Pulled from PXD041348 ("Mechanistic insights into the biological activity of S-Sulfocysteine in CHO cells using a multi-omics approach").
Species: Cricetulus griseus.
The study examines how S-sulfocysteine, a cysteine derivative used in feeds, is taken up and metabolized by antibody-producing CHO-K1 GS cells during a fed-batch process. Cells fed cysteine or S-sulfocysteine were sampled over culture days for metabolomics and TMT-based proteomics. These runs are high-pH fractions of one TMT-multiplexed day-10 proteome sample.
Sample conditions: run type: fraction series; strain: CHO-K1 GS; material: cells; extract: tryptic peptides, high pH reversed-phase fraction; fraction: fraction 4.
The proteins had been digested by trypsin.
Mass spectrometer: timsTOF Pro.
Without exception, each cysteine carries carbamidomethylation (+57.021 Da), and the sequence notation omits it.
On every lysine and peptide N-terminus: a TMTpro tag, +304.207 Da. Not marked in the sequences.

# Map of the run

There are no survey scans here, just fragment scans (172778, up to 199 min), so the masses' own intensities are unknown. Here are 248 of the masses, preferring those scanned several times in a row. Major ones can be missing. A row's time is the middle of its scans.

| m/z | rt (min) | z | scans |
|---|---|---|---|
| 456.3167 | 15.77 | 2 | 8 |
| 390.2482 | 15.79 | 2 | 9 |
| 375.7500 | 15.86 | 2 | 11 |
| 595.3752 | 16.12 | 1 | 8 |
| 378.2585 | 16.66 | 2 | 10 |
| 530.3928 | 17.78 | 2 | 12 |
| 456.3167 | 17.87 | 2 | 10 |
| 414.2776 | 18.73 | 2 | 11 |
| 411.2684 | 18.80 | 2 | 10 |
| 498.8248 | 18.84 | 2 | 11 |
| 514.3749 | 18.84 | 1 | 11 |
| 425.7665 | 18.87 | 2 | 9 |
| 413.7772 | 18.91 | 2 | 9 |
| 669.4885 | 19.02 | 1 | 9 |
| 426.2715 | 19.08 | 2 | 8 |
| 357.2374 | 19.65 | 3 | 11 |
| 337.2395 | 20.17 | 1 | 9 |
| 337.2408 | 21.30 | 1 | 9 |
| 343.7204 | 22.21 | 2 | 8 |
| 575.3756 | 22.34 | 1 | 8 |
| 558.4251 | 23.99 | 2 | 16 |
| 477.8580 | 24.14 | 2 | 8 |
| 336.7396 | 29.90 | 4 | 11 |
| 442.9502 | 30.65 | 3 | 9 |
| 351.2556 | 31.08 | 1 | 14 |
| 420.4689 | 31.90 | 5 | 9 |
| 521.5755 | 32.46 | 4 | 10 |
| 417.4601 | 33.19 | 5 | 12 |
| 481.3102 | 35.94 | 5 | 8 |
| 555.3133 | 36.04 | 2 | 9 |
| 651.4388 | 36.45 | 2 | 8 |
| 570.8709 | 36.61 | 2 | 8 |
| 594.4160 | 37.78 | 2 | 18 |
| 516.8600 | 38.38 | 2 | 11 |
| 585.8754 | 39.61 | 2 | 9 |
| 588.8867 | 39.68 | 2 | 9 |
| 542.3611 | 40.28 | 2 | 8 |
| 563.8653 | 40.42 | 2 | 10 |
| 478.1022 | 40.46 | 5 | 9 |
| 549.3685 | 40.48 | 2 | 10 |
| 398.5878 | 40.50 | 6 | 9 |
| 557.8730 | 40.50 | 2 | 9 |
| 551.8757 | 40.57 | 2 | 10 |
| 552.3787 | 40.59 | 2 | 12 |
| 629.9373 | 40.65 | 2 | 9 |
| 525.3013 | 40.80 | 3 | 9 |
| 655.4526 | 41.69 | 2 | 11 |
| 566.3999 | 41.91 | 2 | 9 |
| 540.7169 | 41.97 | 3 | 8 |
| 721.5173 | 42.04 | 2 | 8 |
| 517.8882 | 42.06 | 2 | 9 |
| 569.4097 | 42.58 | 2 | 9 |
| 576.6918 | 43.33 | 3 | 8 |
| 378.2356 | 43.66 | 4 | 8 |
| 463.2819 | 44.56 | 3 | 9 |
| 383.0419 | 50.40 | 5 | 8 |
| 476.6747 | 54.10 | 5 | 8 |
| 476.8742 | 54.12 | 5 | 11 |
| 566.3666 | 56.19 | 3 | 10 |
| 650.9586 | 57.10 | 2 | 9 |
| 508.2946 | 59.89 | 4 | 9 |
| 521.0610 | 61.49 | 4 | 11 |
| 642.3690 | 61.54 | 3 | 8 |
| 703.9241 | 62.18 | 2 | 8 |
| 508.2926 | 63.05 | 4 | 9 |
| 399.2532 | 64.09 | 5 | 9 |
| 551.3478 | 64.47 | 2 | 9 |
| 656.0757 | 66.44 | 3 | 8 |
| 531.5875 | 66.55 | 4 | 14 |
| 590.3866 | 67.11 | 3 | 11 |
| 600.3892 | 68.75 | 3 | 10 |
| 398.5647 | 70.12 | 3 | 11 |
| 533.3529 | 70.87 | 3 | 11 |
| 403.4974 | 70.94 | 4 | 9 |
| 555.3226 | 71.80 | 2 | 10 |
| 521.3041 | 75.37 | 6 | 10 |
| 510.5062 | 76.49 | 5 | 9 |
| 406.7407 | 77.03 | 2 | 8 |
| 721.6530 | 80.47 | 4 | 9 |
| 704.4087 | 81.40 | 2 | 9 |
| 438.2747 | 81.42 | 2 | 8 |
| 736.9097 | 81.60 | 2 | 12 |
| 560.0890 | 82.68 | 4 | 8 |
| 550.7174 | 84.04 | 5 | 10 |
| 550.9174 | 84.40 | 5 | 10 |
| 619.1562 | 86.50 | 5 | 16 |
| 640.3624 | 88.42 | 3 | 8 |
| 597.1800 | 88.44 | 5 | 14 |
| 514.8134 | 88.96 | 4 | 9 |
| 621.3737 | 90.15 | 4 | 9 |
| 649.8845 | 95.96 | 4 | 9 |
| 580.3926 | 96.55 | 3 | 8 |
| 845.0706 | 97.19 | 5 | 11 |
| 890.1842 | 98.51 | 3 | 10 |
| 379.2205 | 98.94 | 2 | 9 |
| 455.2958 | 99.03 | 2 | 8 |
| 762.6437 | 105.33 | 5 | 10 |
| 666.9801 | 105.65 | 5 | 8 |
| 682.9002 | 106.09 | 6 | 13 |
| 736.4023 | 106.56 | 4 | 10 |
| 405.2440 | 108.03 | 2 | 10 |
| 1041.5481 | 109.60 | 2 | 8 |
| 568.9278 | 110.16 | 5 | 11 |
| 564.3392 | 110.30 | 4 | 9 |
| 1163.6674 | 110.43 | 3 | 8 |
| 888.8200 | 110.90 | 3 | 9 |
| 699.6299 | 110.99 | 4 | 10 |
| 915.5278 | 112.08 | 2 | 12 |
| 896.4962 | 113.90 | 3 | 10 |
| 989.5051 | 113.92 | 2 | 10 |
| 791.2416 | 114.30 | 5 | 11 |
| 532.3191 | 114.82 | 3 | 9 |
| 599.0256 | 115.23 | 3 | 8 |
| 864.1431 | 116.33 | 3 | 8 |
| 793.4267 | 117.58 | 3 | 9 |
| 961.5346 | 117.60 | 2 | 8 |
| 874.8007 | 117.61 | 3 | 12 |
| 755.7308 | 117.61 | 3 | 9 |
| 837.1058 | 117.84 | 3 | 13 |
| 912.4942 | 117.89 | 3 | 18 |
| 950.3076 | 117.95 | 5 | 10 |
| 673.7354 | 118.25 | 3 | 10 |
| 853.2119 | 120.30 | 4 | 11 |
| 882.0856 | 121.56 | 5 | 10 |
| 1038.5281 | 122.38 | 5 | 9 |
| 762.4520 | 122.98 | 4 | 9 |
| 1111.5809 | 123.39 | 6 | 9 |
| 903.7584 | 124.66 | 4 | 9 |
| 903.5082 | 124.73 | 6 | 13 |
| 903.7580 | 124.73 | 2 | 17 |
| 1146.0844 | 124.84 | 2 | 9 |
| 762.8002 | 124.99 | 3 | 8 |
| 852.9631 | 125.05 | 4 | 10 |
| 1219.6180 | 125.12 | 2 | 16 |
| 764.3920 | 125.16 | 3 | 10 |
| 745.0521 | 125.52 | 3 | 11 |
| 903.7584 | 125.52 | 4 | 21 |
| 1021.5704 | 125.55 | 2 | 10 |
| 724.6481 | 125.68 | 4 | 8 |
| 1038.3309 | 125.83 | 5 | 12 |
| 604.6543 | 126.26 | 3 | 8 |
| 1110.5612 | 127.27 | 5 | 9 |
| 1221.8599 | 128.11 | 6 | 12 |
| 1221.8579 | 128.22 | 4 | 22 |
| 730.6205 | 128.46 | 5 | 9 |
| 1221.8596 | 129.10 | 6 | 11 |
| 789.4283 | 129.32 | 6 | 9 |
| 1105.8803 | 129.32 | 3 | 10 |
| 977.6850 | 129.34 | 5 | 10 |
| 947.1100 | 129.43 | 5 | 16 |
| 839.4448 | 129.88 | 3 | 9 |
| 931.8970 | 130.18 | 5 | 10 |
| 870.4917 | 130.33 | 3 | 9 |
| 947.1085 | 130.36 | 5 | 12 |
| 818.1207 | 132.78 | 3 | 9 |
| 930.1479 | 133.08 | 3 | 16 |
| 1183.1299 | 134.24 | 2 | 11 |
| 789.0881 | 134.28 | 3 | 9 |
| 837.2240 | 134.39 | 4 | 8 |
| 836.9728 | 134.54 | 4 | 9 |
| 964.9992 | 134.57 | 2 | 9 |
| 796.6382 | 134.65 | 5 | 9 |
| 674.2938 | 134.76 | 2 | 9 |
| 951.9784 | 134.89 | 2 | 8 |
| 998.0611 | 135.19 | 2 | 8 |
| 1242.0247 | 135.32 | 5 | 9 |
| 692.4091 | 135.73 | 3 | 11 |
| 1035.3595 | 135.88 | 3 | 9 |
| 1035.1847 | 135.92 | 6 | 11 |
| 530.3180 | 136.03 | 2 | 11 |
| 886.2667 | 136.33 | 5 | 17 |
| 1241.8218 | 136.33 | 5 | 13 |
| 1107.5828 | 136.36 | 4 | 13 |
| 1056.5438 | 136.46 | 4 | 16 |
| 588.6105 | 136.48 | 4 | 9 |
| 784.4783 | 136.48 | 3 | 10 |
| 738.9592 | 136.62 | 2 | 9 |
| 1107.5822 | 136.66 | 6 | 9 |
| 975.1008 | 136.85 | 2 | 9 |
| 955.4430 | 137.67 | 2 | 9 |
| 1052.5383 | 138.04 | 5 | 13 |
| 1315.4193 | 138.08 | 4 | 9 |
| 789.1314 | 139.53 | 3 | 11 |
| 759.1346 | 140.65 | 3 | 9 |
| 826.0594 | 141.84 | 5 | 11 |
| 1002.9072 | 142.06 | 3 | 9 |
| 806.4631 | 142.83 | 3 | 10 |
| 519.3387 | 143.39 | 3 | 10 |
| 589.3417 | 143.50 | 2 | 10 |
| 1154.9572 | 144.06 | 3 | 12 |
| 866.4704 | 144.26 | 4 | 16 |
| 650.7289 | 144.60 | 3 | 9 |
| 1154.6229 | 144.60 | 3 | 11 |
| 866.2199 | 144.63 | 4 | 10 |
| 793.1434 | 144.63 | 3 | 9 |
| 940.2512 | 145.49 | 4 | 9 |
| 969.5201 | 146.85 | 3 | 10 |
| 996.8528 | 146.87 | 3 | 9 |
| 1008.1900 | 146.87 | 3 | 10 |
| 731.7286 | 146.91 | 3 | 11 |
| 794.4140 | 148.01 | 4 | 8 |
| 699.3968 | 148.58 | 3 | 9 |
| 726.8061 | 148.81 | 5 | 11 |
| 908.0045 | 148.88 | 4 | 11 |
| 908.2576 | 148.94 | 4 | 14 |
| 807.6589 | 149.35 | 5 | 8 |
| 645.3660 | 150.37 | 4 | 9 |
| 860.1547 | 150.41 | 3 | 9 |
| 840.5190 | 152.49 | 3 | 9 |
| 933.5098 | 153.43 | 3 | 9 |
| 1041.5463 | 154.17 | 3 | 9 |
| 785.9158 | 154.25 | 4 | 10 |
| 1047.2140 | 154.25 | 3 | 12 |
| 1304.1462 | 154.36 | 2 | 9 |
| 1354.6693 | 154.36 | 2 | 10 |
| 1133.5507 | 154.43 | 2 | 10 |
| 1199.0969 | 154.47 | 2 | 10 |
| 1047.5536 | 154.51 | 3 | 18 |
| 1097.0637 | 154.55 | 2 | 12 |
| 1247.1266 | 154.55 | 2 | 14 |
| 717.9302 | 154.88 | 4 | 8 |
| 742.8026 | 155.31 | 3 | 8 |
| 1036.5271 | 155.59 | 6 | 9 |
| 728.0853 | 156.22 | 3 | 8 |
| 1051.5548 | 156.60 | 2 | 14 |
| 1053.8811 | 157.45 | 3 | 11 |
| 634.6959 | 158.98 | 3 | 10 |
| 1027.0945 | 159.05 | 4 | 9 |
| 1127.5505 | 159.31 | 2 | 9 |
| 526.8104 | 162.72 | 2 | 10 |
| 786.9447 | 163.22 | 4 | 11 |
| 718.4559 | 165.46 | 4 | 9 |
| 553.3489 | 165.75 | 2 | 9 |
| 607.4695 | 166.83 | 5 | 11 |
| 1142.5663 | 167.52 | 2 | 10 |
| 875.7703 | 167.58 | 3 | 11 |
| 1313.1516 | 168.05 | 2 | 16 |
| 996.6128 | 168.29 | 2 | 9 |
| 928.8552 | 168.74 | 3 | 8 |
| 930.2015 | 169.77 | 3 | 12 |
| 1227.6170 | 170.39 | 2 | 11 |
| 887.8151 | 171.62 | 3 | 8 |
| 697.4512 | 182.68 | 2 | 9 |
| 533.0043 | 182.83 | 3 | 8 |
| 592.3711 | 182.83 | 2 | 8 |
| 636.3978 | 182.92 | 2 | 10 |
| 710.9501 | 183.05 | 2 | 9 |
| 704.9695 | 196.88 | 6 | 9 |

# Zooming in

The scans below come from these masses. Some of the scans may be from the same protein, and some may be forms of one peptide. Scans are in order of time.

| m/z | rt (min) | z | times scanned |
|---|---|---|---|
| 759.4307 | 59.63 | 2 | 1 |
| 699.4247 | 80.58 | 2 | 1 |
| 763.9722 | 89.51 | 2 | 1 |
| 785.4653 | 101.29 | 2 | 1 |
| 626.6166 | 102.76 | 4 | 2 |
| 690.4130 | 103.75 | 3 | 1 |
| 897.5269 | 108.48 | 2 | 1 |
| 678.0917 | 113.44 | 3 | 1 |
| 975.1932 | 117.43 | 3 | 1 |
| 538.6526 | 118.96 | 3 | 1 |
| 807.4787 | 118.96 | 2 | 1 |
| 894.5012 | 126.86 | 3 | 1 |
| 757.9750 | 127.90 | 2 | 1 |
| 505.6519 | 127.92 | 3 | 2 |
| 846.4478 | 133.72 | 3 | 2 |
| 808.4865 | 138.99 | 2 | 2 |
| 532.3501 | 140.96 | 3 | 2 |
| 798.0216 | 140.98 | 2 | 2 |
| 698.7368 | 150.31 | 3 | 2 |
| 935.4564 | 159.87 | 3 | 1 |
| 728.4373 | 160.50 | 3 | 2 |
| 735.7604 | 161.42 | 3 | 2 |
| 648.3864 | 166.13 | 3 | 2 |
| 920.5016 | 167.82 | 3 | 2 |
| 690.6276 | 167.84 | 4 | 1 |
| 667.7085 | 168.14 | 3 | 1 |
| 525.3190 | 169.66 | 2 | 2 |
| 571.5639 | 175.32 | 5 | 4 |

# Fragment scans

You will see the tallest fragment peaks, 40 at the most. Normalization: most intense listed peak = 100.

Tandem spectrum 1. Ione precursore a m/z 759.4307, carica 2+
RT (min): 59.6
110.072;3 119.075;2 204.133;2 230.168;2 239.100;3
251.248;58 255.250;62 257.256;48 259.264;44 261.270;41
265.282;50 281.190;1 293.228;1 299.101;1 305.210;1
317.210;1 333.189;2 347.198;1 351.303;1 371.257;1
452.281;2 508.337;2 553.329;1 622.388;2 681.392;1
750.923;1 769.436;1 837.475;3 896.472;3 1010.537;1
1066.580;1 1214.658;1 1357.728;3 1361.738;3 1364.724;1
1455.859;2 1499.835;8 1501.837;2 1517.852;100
Ion assignments: 508.337 is y2 +GK | 622.388 is y3 +N | 837.475 is y5 +SQ | 1066.580 is y7 +TQ | 452.281 is b1 +F | 553.329 is b2 +T | 681.392 is b3 +Q | 896.472 is b5 +SQ | 1010.537 is b6 +N | 750.923 is precursor-NH3++ | 1517.852 is precursor
Best hit: FTQSQNGK
Assignment confidence: 0.90

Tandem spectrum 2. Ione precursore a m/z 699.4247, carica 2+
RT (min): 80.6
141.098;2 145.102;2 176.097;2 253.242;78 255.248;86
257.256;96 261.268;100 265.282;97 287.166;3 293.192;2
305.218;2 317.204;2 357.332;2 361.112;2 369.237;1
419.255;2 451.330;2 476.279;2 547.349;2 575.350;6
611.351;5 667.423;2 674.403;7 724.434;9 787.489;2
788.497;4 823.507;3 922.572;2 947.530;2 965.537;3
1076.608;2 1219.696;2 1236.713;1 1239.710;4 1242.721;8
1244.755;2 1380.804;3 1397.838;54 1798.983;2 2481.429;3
Ion assignments: 611.351 is y2 +CK | 724.434 is y3 +L | 823.507 is y4 +V | 922.572 is y5 +V | 419.255 is b1 +N | 476.279 is b2 +G | 575.350 is b3 +V | 674.403 is b4 +V | 787.489 is b5 +L | 947.530 is b6 +C | 547.349 is a3 | 1397.838 is precursor
Best hit: NGVVLCK
Assignment confidence: 0.90

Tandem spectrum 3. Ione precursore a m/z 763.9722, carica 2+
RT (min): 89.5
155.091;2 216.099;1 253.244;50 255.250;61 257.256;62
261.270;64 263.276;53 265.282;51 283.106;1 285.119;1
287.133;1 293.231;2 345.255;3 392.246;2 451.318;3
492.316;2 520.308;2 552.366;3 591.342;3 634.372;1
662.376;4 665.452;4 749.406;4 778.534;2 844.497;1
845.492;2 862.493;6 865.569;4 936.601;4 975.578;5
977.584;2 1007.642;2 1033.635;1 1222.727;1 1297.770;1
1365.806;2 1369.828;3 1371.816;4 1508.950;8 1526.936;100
Ion assignments: 451.318 is y1 +K | 552.366 is y2 +T | 665.452 is y3 +L | 778.534 is y4 +I | 865.569 is y5 +S | 936.601 is y6 +A | 1007.642 is y7 +A | 392.246 is b1 +S | 520.308 is b2 +Q | 591.342 is b3 +A | 662.376 is b4 +A | 749.406 is b5 +S | 862.493 is b6 +I | 975.578 is b7 +L | 492.316 is a2 | 1526.936 is precursor
Best hit: SQAASILTK
Assignment confidence: 0.90

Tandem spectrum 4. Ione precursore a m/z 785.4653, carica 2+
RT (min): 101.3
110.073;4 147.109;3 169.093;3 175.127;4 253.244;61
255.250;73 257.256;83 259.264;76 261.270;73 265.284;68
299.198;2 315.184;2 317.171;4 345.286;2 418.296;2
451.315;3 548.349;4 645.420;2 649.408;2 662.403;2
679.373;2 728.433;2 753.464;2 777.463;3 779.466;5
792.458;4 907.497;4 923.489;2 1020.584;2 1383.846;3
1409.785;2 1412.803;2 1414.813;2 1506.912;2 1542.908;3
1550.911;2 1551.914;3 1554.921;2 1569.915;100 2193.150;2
Ion assignments: 451.315 is y1 +K | 679.373 is b3 +STW | 792.458 is b4 +L | 1569.915 is precursor
Best hit: STWLNNVK
Assignment confidence: 0.90

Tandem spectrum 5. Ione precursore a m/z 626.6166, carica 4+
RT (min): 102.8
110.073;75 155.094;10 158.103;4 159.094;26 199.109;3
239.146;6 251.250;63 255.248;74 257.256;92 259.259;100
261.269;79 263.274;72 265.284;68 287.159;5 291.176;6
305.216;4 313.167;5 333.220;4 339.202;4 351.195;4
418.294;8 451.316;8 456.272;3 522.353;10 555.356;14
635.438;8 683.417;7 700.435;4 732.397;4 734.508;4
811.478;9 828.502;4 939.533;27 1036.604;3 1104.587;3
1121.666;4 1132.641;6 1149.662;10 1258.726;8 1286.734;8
Ion assignments: 451.316 is y1 +K | 522.353 is y2 +A | 635.438 is y3 +L | 734.508 is y4 +V | 418.294 is b1 +L | 555.356 is b2 +H | 683.417 is b3 +Q | 811.478 is b4 +Q | 939.533 is b5 +Q | 1036.604 is b6 +P | 1149.662 is b7 +L | 1286.734 is b8 +H | 1132.641 is b7-NH3 | 1121.666 is a7 | 1258.726 is a8 | 339.202 is int(QPL) | 110.073 is H immonium | 159.094 is W immonium | 305.216 is cleaved tag
Best hit: LHQQQPLHPEWAVLAK
Assignment confidence: 0.99

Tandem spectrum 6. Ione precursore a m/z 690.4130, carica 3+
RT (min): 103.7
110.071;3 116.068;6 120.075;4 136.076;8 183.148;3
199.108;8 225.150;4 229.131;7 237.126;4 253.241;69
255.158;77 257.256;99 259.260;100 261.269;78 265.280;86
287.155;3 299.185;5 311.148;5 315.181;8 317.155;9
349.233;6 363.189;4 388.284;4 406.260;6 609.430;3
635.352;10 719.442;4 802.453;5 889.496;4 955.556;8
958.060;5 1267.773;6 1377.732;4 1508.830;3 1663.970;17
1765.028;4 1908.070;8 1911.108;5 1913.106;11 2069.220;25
Ion assignments: 635.352 is y5 | 1267.773 is y8 +SIK | 719.442 is y10++ +GI | 1663.970 is y12 +PE | 406.260 is b1 +T | 889.496 is b6 | 2069.220 is precursor | 136.076 is Y immonium
Best hit: TPEGISIKPLYSR
Assignment confidence: 0.90

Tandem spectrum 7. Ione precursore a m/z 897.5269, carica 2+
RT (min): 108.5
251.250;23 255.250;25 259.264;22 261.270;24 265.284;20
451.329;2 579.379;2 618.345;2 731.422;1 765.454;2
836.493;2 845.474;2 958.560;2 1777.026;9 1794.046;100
Ion assignments: 579.379 is y2 +QK | 765.454 is y3 +W | 836.493 is y4 +A | 618.345 is b3 +NQA | 845.474 is b5 +LN | 958.560 is b6 +I | 1794.046 is precursor
Best hit: NQALNIAWQK
Assignment confidence: 0.90

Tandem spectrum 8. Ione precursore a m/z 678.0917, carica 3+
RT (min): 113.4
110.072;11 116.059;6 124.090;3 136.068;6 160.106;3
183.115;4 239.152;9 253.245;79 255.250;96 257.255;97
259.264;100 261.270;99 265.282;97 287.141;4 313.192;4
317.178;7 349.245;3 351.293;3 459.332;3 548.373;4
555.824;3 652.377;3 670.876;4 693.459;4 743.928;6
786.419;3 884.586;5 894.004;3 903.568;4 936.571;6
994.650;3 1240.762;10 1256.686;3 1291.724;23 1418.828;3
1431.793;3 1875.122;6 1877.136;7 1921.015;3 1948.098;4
Ion assignments: 693.459 is y3 +IEK | 884.586 is b2 +KF | 1240.762 is b5 +IDQ
Best hit: KFIDQVIEK
Assignment confidence: 0.90

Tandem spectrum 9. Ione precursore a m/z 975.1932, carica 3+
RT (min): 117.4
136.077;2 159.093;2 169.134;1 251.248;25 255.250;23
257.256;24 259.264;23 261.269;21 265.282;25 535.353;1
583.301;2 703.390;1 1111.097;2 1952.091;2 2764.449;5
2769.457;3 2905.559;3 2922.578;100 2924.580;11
Ion assignments: 535.353 is y3++ +KWK | 1111.097 is y14++ | 703.390 is b4 | 136.077 is Y immonium | 159.093 is W immonium
Best hit: SPVDYGTSAGVWSQDKWK
Assignment confidence: 0.60

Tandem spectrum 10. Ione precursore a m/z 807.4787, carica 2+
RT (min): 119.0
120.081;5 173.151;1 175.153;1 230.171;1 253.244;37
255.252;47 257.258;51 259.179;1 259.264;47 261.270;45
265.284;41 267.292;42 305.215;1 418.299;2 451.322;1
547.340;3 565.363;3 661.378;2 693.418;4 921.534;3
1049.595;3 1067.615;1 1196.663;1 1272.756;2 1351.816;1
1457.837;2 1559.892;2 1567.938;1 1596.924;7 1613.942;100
Ion assignments: 451.322 is y1 +K | 565.363 is y2 +N | 693.418 is y3 +Q | 1067.615 is y6 +NFL | 1196.663 is y7 +E | 418.299 is b1 +I | 547.340 is b2 +E | 661.378 is b3 +N | 921.534 is b5 +FL | 1049.595 is b6 +Q | 1613.942 is precursor | 120.081 is F immonium | 305.215 is cleaved tag
Best hit: IENFLQNK
Assignment confidence: 0.90

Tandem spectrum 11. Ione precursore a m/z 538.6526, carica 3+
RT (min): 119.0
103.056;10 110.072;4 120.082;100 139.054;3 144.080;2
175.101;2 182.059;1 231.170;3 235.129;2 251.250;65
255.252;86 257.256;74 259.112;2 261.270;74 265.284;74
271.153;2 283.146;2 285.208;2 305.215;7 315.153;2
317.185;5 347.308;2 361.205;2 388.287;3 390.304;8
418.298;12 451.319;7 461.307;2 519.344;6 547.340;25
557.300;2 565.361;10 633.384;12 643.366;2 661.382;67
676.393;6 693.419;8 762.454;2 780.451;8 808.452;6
The same neutral mass as scan 10, in a different charge state and at about the same time. The peaks in common include that scan's b1, b2, b3, y1, y2 and y3.
Ion assignments: 451.319 is y1 +K | 565.361 is y2 +N | 693.419 is y3 +Q | 418.298 is b1 +I | 547.340 is b2 +E | 661.382 is b3 +N | 808.452 is b4 +F | 676.393 is y3-NH3 | 643.366 is b3-H2O | 390.304 is a1 | 519.344 is a2 | 633.384 is a3 | 780.451 is a4 | 120.082 is F immonium | 305.215 is cleaved tag
Best hit: IENFLQNK
Assignment confidence: 0.99

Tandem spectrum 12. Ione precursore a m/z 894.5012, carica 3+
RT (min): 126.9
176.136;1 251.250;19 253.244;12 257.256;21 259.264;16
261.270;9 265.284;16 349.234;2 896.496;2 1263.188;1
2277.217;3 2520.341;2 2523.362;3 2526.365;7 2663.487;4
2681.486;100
Ion assignments: 2681.486 is precursor
Best hit: VALGNTWKENLTELSGGQR
Assignment confidence: 0.60

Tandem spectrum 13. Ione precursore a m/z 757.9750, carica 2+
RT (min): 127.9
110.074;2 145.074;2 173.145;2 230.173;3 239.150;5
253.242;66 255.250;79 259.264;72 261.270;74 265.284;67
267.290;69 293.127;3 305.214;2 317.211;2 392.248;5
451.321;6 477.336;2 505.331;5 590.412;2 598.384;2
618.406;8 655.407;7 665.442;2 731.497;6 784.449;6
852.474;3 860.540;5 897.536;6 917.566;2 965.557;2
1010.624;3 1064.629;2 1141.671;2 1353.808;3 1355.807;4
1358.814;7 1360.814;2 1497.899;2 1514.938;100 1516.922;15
Ion assignments: 451.321 is y1 +K | 598.384 is y2 +F | 655.407 is y3 +G | 784.449 is y4 +E | 897.536 is y5 +L | 1010.624 is y6 +I | 392.248 is b1 +S | 505.331 is b2 +I | 618.406 is b3 +I | 731.497 is b4 +L | 860.540 is b5 +E | 917.566 is b6 +G | 1064.629 is b7 +F | 477.336 is a2 | 590.412 is a3 | 1514.938 is precursor | 305.214 is cleaved tag
Best hit: SIILEGFK
Assignment confidence: 0.90

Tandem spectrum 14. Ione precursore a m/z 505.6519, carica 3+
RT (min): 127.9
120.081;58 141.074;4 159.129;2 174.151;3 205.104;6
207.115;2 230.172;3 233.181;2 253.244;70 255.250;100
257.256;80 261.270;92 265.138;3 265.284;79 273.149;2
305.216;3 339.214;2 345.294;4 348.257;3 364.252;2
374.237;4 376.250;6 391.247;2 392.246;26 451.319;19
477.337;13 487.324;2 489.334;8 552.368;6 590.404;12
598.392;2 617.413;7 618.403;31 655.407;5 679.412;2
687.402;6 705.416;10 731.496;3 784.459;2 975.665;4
Same neutral mass as scan 13, at another charge and at about the same time. The peaks in common include that scan's b1, b4, y1, y2, y3 and y4.
Ion assignments: 451.319 is y1 +K | 598.392 is y2 +F | 655.407 is y3 +G | 784.459 is y4 +E | 392.246 is b1 +S | 731.496 is b4 +IIL | 487.324 is b2-H2O | 364.252 is a1 | 477.337 is a2 | 120.081 is F immonium | 305.216 is cleaved tag
Best hit: SIILEGFK
Assignment confidence: 0.99

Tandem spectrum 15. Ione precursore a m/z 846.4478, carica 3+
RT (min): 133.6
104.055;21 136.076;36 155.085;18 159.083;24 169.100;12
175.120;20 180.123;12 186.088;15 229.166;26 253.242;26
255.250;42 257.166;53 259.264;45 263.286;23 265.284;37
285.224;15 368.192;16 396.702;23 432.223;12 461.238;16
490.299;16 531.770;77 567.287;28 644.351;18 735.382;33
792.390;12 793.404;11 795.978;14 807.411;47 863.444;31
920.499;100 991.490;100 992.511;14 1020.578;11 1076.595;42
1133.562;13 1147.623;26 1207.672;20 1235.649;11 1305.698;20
Ion assignments: 175.120 is y1 +R | 644.351 is y5 | 807.411 is y6 +Y | 920.499 is y7 +I | 1076.595 is y9 +GV | 1147.623 is y10 +A | 1305.698 is y12 +AS | 490.299 is b3 +GAG | 735.382 is b6 +GGM | 792.390 is b7 +G | 863.444 is b8 +A | 991.490 is b10 +GA | 1133.562 is b12 +AA | 186.088 is int(AGG) | 104.055 is M immonium | 136.076 is Y immonium
Best hit: GAGGGMGAGAAAVASAGVIYPFQPR
Assignment confidence: 0.99

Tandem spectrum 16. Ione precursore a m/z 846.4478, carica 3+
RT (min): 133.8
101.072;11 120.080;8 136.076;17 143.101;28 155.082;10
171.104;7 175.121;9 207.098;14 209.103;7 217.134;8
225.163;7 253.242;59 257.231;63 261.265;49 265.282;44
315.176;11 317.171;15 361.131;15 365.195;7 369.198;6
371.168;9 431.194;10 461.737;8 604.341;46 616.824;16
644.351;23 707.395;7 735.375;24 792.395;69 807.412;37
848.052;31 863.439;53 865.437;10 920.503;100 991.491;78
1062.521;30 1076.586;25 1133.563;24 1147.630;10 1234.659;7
Same precursor as scan 15 and at about the same time. The peaks in common include scan 15's b10, b12, y1, y5, y6, y7, y9 and y10.
Ion assignments: 175.121 is y1 +R | 644.351 is y5 | 807.412 is y6 +Y | 920.503 is y7 +I | 1076.586 is y9 +GV | 1147.630 is y10 +A | 1234.659 is y11 +S | 604.341 is b5 | 735.375 is b6 +M | 792.395 is b7 +G | 863.439 is b8 +A | 991.491 is b10 +GA | 1062.521 is b11 +A | 1133.563 is b12 +A | 101.072 is Q immonium | 120.080 is F immonium | 136.076 is Y immonium
Best hit: GAGGGMGAGAAAVASAGVIYPFQPR
Assignment confidence: 0.99

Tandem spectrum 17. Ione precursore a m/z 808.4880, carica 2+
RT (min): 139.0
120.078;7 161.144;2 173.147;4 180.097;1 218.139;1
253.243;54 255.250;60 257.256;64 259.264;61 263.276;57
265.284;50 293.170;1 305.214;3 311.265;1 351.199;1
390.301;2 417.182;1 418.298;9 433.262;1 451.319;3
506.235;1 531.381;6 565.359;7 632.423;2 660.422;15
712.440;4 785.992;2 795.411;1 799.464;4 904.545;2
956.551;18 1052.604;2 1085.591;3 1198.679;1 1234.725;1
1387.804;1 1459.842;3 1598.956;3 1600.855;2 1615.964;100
Ion assignments: 451.319 is y1 +K | 565.359 is y2 +N | 956.551 is y5 +PFF | 1085.591 is y6 +E | 1198.679 is y7 +I | 418.298 is b1 +L | 531.381 is b2 +I | 660.422 is b3 +E | 904.545 is b5 +PF | 390.301 is a1 | 632.423 is a3 | 1615.964 is precursor | 305.214 is cleaved tag
Best hit: LIEPFFNK
Assignment confidence: 0.90

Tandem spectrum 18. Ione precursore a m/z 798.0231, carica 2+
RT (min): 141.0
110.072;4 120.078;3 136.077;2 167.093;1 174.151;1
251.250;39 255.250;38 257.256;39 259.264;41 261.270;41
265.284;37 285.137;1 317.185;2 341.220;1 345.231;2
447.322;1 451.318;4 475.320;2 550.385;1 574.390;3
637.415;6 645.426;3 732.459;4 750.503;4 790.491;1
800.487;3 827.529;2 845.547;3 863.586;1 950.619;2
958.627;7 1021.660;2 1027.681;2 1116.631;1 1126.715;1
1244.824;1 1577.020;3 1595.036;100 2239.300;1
Ion assignments: 451.318 is y1 +K | 550.385 is y2 +V | 637.415 is y3 +S | 750.503 is y4 +I | 863.586 is y5 +L | 950.619 is y6 +S | 1021.660 is y7 +A | 475.320 is b2 +GL | 574.390 is b3 +V | 645.426 is b4 +A | 732.459 is b5 +S | 845.547 is b6 +L | 958.627 is b7 +I | 827.529 is b6-H2O | 1126.715 is b9-H2O | 447.322 is a2 | 1595.036 is precursor
Best hit: GLVASLISVK
Assignment confidence: 0.90

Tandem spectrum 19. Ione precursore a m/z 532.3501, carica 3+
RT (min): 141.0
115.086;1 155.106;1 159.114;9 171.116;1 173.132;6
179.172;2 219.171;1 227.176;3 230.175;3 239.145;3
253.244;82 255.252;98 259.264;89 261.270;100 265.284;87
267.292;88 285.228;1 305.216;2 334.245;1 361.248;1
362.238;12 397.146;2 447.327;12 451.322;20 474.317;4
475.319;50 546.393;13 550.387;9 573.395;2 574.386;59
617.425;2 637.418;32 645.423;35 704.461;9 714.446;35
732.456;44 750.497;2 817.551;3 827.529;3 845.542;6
Same neutral mass as scan 18, at another charge and at about the same time. Recurring here: that scan's b3, b4, b5, b6, y1, y2, y3 and y4.
Ion assignments: 451.322 is y1 +K | 550.387 is y2 +V | 637.418 is y3 +S | 750.497 is y4 +I | 362.238 is b1 +G | 475.319 is b2 +L | 574.386 is b3 +V | 645.423 is b4 +A | 732.456 is b5 +S | 845.542 is b6 +L | 714.446 is b5-H2O | 827.529 is b6-H2O | 334.245 is a1 | 447.327 is a2 | 546.393 is a3 | 617.425 is a4 | 704.461 is a5 | 305.216 is cleaved tag
Best hit: GLVASLISVK
Assignment confidence: 0.99

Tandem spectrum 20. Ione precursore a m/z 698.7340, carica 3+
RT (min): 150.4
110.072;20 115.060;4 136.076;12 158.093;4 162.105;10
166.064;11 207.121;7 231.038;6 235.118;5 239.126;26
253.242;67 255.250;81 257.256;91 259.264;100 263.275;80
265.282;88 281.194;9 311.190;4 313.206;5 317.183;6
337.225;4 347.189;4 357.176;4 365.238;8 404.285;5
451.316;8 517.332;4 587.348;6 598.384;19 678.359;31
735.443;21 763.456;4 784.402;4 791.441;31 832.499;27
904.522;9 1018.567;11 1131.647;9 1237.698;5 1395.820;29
Ion assignments: 451.316 is y1 +K | 598.384 is y2 +F | 735.443 is y3 +H | 832.499 is y4 +P | 404.285 is b1 +V | 678.359 is b4 +GGC | 791.441 is b5 +L | 904.522 is b6 +L | 1018.567 is b7 +N | 1131.647 is b8 +L | 110.072 is H immonium
Best hit: VGGCLLNLMPHFK
Assignment confidence: 0.99

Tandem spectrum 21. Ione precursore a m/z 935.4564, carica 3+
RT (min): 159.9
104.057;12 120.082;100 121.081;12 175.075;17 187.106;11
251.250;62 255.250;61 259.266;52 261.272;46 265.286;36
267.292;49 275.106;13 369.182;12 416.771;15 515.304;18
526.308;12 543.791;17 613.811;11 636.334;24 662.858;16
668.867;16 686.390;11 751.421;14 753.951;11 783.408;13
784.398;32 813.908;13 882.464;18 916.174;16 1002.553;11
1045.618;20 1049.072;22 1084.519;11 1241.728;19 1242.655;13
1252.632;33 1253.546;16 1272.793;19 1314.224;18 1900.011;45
Ion assignments: 751.421 is y4 | 636.334 is b3 +AME | 783.408 is b4 +F | 882.464 is b5 +V | 1253.546 is y8-NH3 | 120.082 is F immonium
Best hit: AMEFVFGTTFVCNNMDNAK
Assignment confidence: 0.55

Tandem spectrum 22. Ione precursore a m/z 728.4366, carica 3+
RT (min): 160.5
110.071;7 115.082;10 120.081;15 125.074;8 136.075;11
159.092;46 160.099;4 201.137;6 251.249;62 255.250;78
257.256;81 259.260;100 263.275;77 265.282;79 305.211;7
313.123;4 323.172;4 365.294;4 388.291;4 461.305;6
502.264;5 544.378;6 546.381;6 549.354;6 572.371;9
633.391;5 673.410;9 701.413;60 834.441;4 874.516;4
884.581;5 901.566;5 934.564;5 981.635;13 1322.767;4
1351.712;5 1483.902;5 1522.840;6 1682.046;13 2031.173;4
Ion assignments: 502.264 is y4 | 934.564 is y5 +K | 572.371 is b3 +GPL | 701.413 is b4 +E | 1682.046 is b10 | 544.378 is a3 | 159.092 is W immonium | 305.211 is cleaved tag
Best hit: GPLEPPQIIKPWSL
Assignment confidence: 0.60

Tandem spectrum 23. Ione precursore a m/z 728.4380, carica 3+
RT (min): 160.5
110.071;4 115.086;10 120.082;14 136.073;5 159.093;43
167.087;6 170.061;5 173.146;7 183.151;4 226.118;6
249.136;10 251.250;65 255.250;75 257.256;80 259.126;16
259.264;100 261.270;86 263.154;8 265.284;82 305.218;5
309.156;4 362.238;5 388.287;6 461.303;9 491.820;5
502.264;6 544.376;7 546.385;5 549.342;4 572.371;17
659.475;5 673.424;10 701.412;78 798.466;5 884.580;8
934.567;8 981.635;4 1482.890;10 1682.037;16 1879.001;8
Ion assignments: 502.264 is y4 | 934.567 is y5 +K | 1482.890 is y10 | 362.238 is b1 +G | 572.371 is b3 +PL | 701.412 is b4 +E | 798.466 is b5 +P | 1682.037 is b10 | 544.376 is a3 | 659.475 is int(IIK) | 884.580 is int(PQIIK) | 981.635 is int(PPQIIK) | 159.093 is W immonium
Best hit: GPLEPPQIIKPWSL
Assignment confidence: 0.80

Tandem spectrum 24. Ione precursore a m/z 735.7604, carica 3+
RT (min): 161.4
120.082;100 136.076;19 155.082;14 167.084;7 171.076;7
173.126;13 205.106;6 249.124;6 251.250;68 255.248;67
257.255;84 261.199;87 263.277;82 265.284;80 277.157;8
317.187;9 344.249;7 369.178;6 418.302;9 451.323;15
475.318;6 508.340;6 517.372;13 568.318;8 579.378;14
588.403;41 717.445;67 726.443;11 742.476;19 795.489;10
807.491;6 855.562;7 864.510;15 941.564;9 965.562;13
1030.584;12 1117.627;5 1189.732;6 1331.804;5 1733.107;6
Ion assignments: 451.323 is y1 +K | 508.340 is y2 +G | 795.489 is y5 +SLS | 418.302 is b1 +L | 475.318 is b2 +G | 588.403 is b3 +L | 742.476 is b5 +PG | 855.562 is b6 +L | 120.082 is F immonium | 136.076 is Y immonium
Best hit: LGLPGLSTFGYSLSGK
Assignment confidence: 0.99
Looks chimeric with: LVAEFTTSLTNFQK, charge 3, m/z 736.42; its peaks: 579.378 is y2 | 717.445 is b4 | 726.443 is y3 | 864.510 is b5 | 965.562 is b6

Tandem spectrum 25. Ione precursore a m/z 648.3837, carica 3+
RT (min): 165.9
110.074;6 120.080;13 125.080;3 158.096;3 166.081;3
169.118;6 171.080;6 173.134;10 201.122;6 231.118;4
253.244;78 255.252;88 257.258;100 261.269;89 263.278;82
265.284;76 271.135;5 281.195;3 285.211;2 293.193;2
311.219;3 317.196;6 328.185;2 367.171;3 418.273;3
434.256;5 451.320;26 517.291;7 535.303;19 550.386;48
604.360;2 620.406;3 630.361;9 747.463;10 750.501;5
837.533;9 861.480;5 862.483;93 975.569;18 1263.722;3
Ion assignments: 451.320 is y1 +K | 550.386 is y2 +V | 750.501 is y4 +TV | 837.533 is y5 +S | 434.256 is b1 +E | 535.303 is b2 +T | 747.463 is b4 +LV | 862.483 is b5 +D | 975.569 is b6 +L | 517.291 is b2-H2O | 328.185 is int(LVD)
Best hit: ETLVDLMSTVVK
Assignment confidence: 0.99

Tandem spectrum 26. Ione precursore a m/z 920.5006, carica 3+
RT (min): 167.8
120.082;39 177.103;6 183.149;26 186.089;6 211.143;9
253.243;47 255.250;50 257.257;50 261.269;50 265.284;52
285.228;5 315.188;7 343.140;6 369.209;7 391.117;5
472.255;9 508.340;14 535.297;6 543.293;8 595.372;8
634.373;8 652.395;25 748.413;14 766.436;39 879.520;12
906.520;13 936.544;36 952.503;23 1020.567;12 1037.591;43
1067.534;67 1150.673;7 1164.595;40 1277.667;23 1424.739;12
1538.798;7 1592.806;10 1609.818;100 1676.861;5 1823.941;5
Ion assignments: 508.340 is y2 +GK | 595.372 is y3 +S | 652.395 is y4 +G | 766.436 is y5 +N | 879.520 is y6 +L | 936.544 is y7 +G | 1037.591 is y8 +T | 1150.673 is y9 +I | 535.297 is b2 +TE | 634.373 is b3 +V | 748.413 is b4 +N | 952.503 is b6 +GF | 1067.534 is b7 +D | 1164.595 is b8 +P | 1277.667 is b9 +L | 1424.739 is b10 +F | 1609.818 is b12 +NA | 1823.941 is b14 +IT | 1020.567 is y8-NH3 | 1592.806 is b12-NH3 | 183.149 is int(PL-CO) | 186.089 is int(NA) | 211.143 is int(PL) | 472.255 is int(PLFN) | 543.293 is int(PLFNA) | 120.082 is F immonium
Best hit: TEVNGFDPLFNAITGLNGSGK
Assignment confidence: 0.99

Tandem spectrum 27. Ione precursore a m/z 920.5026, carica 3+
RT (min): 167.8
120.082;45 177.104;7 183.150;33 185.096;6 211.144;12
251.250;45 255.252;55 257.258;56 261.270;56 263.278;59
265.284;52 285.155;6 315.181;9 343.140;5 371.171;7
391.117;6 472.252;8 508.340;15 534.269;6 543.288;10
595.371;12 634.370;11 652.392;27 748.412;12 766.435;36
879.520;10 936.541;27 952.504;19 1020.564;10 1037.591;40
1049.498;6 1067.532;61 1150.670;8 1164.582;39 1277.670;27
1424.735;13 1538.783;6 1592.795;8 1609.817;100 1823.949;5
The same precursor as scan 26 and at about the same time. The peaks in common include that scan's y2, y3, y4, y5, y6, y7, y8 and y9.
Ion assignments: 508.340 is y2 +GK | 595.371 is y3 +S | 652.392 is y4 +G | 766.435 is y5 +N | 879.520 is y6 +L | 936.541 is y7 +G | 1037.591 is y8 +T | 1150.670 is y9 +I | 634.370 is b3 +TEV | 748.412 is b4 +N | 952.504 is b6 +GF | 1067.532 is b7 +D | 1164.582 is b8 +P | 1277.670 is b9 +L | 1424.735 is b10 +F | 1538.783 is b11 +N | 1609.817 is b12 +A | 1823.949 is b14 +IT | 1020.564 is y8-NH3 | 1592.795 is b12-NH3 | 183.150 is int(PL-CO) | 211.144 is int(PL) | 285.155 is int(GLN) | 472.252 is int(PLFN) | 543.288 is int(PLFNA) | 120.082 is F immonium
Best hit: TEVNGFDPLFNAITGLNGSGK
Assignment confidence: 0.99

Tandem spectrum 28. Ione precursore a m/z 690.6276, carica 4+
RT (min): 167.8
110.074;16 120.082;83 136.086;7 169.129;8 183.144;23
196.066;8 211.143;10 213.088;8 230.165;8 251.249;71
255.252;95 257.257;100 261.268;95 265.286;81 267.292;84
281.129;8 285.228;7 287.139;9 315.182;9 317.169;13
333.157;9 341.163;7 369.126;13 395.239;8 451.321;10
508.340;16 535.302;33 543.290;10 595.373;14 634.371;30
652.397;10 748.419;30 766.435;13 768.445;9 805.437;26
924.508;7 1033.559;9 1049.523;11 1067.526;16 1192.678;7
Same neutral mass as scan 26, in a different charge state and at about the same time. Recurring here: scan 26's b2, b3, b4, b7, y2, y3, y4 and y5.
Ion assignments: 451.321 is y1 +K | 508.340 is y2 +G | 595.373 is y3 +S | 652.397 is y4 +G | 766.435 is y5 +N | 535.302 is b2 +TE | 634.371 is b3 +V | 748.419 is b4 +N | 805.437 is b5 +G | 1067.526 is b7 +FD | 1049.523 is b7-H2O | 333.157 is int(FNA) | 543.290 is int(PLFNA) | 120.082 is F immonium
Best hit: TEVNGFDPLFNAITGLNGSGK
Assignment confidence: 0.99

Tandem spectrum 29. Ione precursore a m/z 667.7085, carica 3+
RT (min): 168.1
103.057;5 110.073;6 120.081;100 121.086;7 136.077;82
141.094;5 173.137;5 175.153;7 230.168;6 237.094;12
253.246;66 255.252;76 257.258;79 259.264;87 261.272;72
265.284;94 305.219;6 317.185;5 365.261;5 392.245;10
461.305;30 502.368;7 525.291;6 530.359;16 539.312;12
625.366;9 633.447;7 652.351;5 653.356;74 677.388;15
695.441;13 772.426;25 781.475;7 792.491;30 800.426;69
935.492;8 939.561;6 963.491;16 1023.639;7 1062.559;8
Ion assignments: 695.441 is y3 +KPF | 792.491 is y4 +P | 939.561 is y5 +F | 392.245 is b1 +S | 539.312 is b2 +F | 653.356 is b3 +N | 800.426 is b4 +F | 963.491 is b5 +Y | 1062.559 is b6 +V | 625.366 is a3 | 772.426 is a4 | 935.492 is a5 | 120.081 is F immonium | 136.077 is Y immonium | 121.086 is F immonium isotope
Best hit: SFNFYVFPKPF
Assignment confidence: 0.99

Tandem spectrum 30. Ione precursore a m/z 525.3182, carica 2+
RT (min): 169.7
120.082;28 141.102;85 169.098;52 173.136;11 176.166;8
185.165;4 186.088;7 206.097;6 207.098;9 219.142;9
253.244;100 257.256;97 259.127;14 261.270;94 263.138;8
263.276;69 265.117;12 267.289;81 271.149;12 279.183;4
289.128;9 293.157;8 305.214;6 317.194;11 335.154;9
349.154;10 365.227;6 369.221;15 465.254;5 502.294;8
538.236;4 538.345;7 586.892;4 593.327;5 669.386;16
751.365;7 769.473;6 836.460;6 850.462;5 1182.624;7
Ion assignments: nothing assigned
Best hit: unknown

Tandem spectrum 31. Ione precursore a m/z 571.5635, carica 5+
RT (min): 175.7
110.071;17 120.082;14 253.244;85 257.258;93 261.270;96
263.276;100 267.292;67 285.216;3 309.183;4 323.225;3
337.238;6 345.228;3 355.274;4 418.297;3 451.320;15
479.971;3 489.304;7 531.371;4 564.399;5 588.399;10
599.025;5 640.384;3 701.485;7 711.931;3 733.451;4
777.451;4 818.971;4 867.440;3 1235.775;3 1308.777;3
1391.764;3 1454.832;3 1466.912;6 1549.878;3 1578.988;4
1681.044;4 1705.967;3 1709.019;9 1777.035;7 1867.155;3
Ion assignments: 451.320 is y1 +K | 564.399 is y2 +L | 1777.035 is y12 | 418.297 is b1 +L | 323.225 is b3++ +RA | 110.071 is H immonium | 120.082 is F immonium
Best hit: LRAKNQLFLLSPHYLK
Assignment confidence: 0.45

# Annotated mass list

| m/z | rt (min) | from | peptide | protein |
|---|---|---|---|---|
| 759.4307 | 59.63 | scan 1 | FTQSQNGK | Smc2 |
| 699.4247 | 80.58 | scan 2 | NGVVLCK | Rho guanine nucleotide exchange factor 6-like protein (A0A061HYN6) |
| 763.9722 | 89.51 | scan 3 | SQAASILTK | Smc2 |
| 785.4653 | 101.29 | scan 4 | STWLNNVK | Urb1 |
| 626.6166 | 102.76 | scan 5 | LHQQQPLHPEWAVLAK | Mmut |
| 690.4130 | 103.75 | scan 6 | TPEGISIKPLYSR | Mmut |
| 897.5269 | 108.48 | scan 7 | NQALNIAWQK | Smc2 |
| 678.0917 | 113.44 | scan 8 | KFIDQVIEK | Parn |
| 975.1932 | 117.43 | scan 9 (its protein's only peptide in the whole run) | SPVDYGTSAGVWSQDKWK (uncertain) | Ythdf1, if the peptide is right (rests on one peptide) |
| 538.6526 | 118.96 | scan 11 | IENFLQNK | Parn |
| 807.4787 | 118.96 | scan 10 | IENFLQNK | Parn |
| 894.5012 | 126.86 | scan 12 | VALGNTWKENLTELSGGQR (uncertain) | Smc2, if the peptide is right |
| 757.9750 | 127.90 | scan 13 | SIILEGFK | Smc2 |
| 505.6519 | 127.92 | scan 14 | SIILEGFK | Smc2 |
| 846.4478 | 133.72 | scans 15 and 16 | GAGGGMGAGAAAVASAGVIYPFQPR | Loxl1 |
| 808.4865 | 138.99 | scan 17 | LIEPFFNK | Parn |
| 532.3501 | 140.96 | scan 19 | GLVASLISVK | Smc2 |
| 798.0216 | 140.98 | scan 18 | GLVASLISVK | Smc2 |
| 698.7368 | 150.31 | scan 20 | VGGCLLNLMPHFK | Rho guanine nucleotide exchange factor 6-like protein (A0A061HYN6) |
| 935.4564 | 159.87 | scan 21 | AMEFVFGTTFVCNNMDNAK (uncertain) | Smc2, if the peptide is right |
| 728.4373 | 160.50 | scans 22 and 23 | GPLEPPQIIKPWSL (uncertain) | Rho guanine nucleotide exchange factor 6-like protein (A0A061HYN6), if the peptide is right |
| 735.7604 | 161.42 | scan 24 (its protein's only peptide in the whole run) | LGLPGLSTFGYSLSGK | ITGA3 (rests on one peptide) |
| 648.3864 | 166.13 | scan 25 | ETLVDLMSTVVK | Urb1 |
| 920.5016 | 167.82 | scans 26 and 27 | TEVNGFDPLFNAITGLNGSGK | Smc2 |
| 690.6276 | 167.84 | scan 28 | TEVNGFDPLFNAITGLNGSGK | Smc2 |
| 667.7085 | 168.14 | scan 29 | SFNFYVFPKPF | Parn |
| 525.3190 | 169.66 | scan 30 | unknown | - |
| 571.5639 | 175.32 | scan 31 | LRAKNQLFLLSPHYLK (only a guess) | Mmut, if the peptide is right |

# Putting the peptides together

- Scans 1, 3, 7, 13, 14, 18, 19, 26, 27 and 28: 6 peptides of Structural maintenance of chromosomes protein (Smc2, A0A9J7JAN7). These scans cover residues 5-12, 18-38, 524-533, 669-677, 1027-1036 and 1171-1178 of its 1191 residues. Scans 12 and 21 may belong here too.
- Scans 2 and 20: 2 peptides of Rho guanine nucleotide exchange factor 6-like protein (H671_xg19914, A0A061HYN6). These scans cover residues 60-66 and 339-351 of its 795 residues. Scans 22 and 23 may belong here too.
- Scans 4 and 25: 2 peptides of Nucleolar pre-ribosomal-associated protein 1 isoform X2 (Urb1, A0A9J7GZC6). These scans cover residues 418-425 and 1531-1542 of its 2297 residues.
- Scans 5 and 6: 2 peptides of Methylmalonyl-CoA mutase, mitochondrial (Mmut, A0A061ILK7). These scans cover residues 31-46 and 61-73 of its 748 residues. Scan 31 may belong here too.
- Scans 8, 10, 11, 17 and 29: 4 peptides of Poly(A)-specific ribonuclease PARN (Parn, A0A9J7GF52). These scans cover residues 87-97, 172-188 and 407-414 of its 656 residues.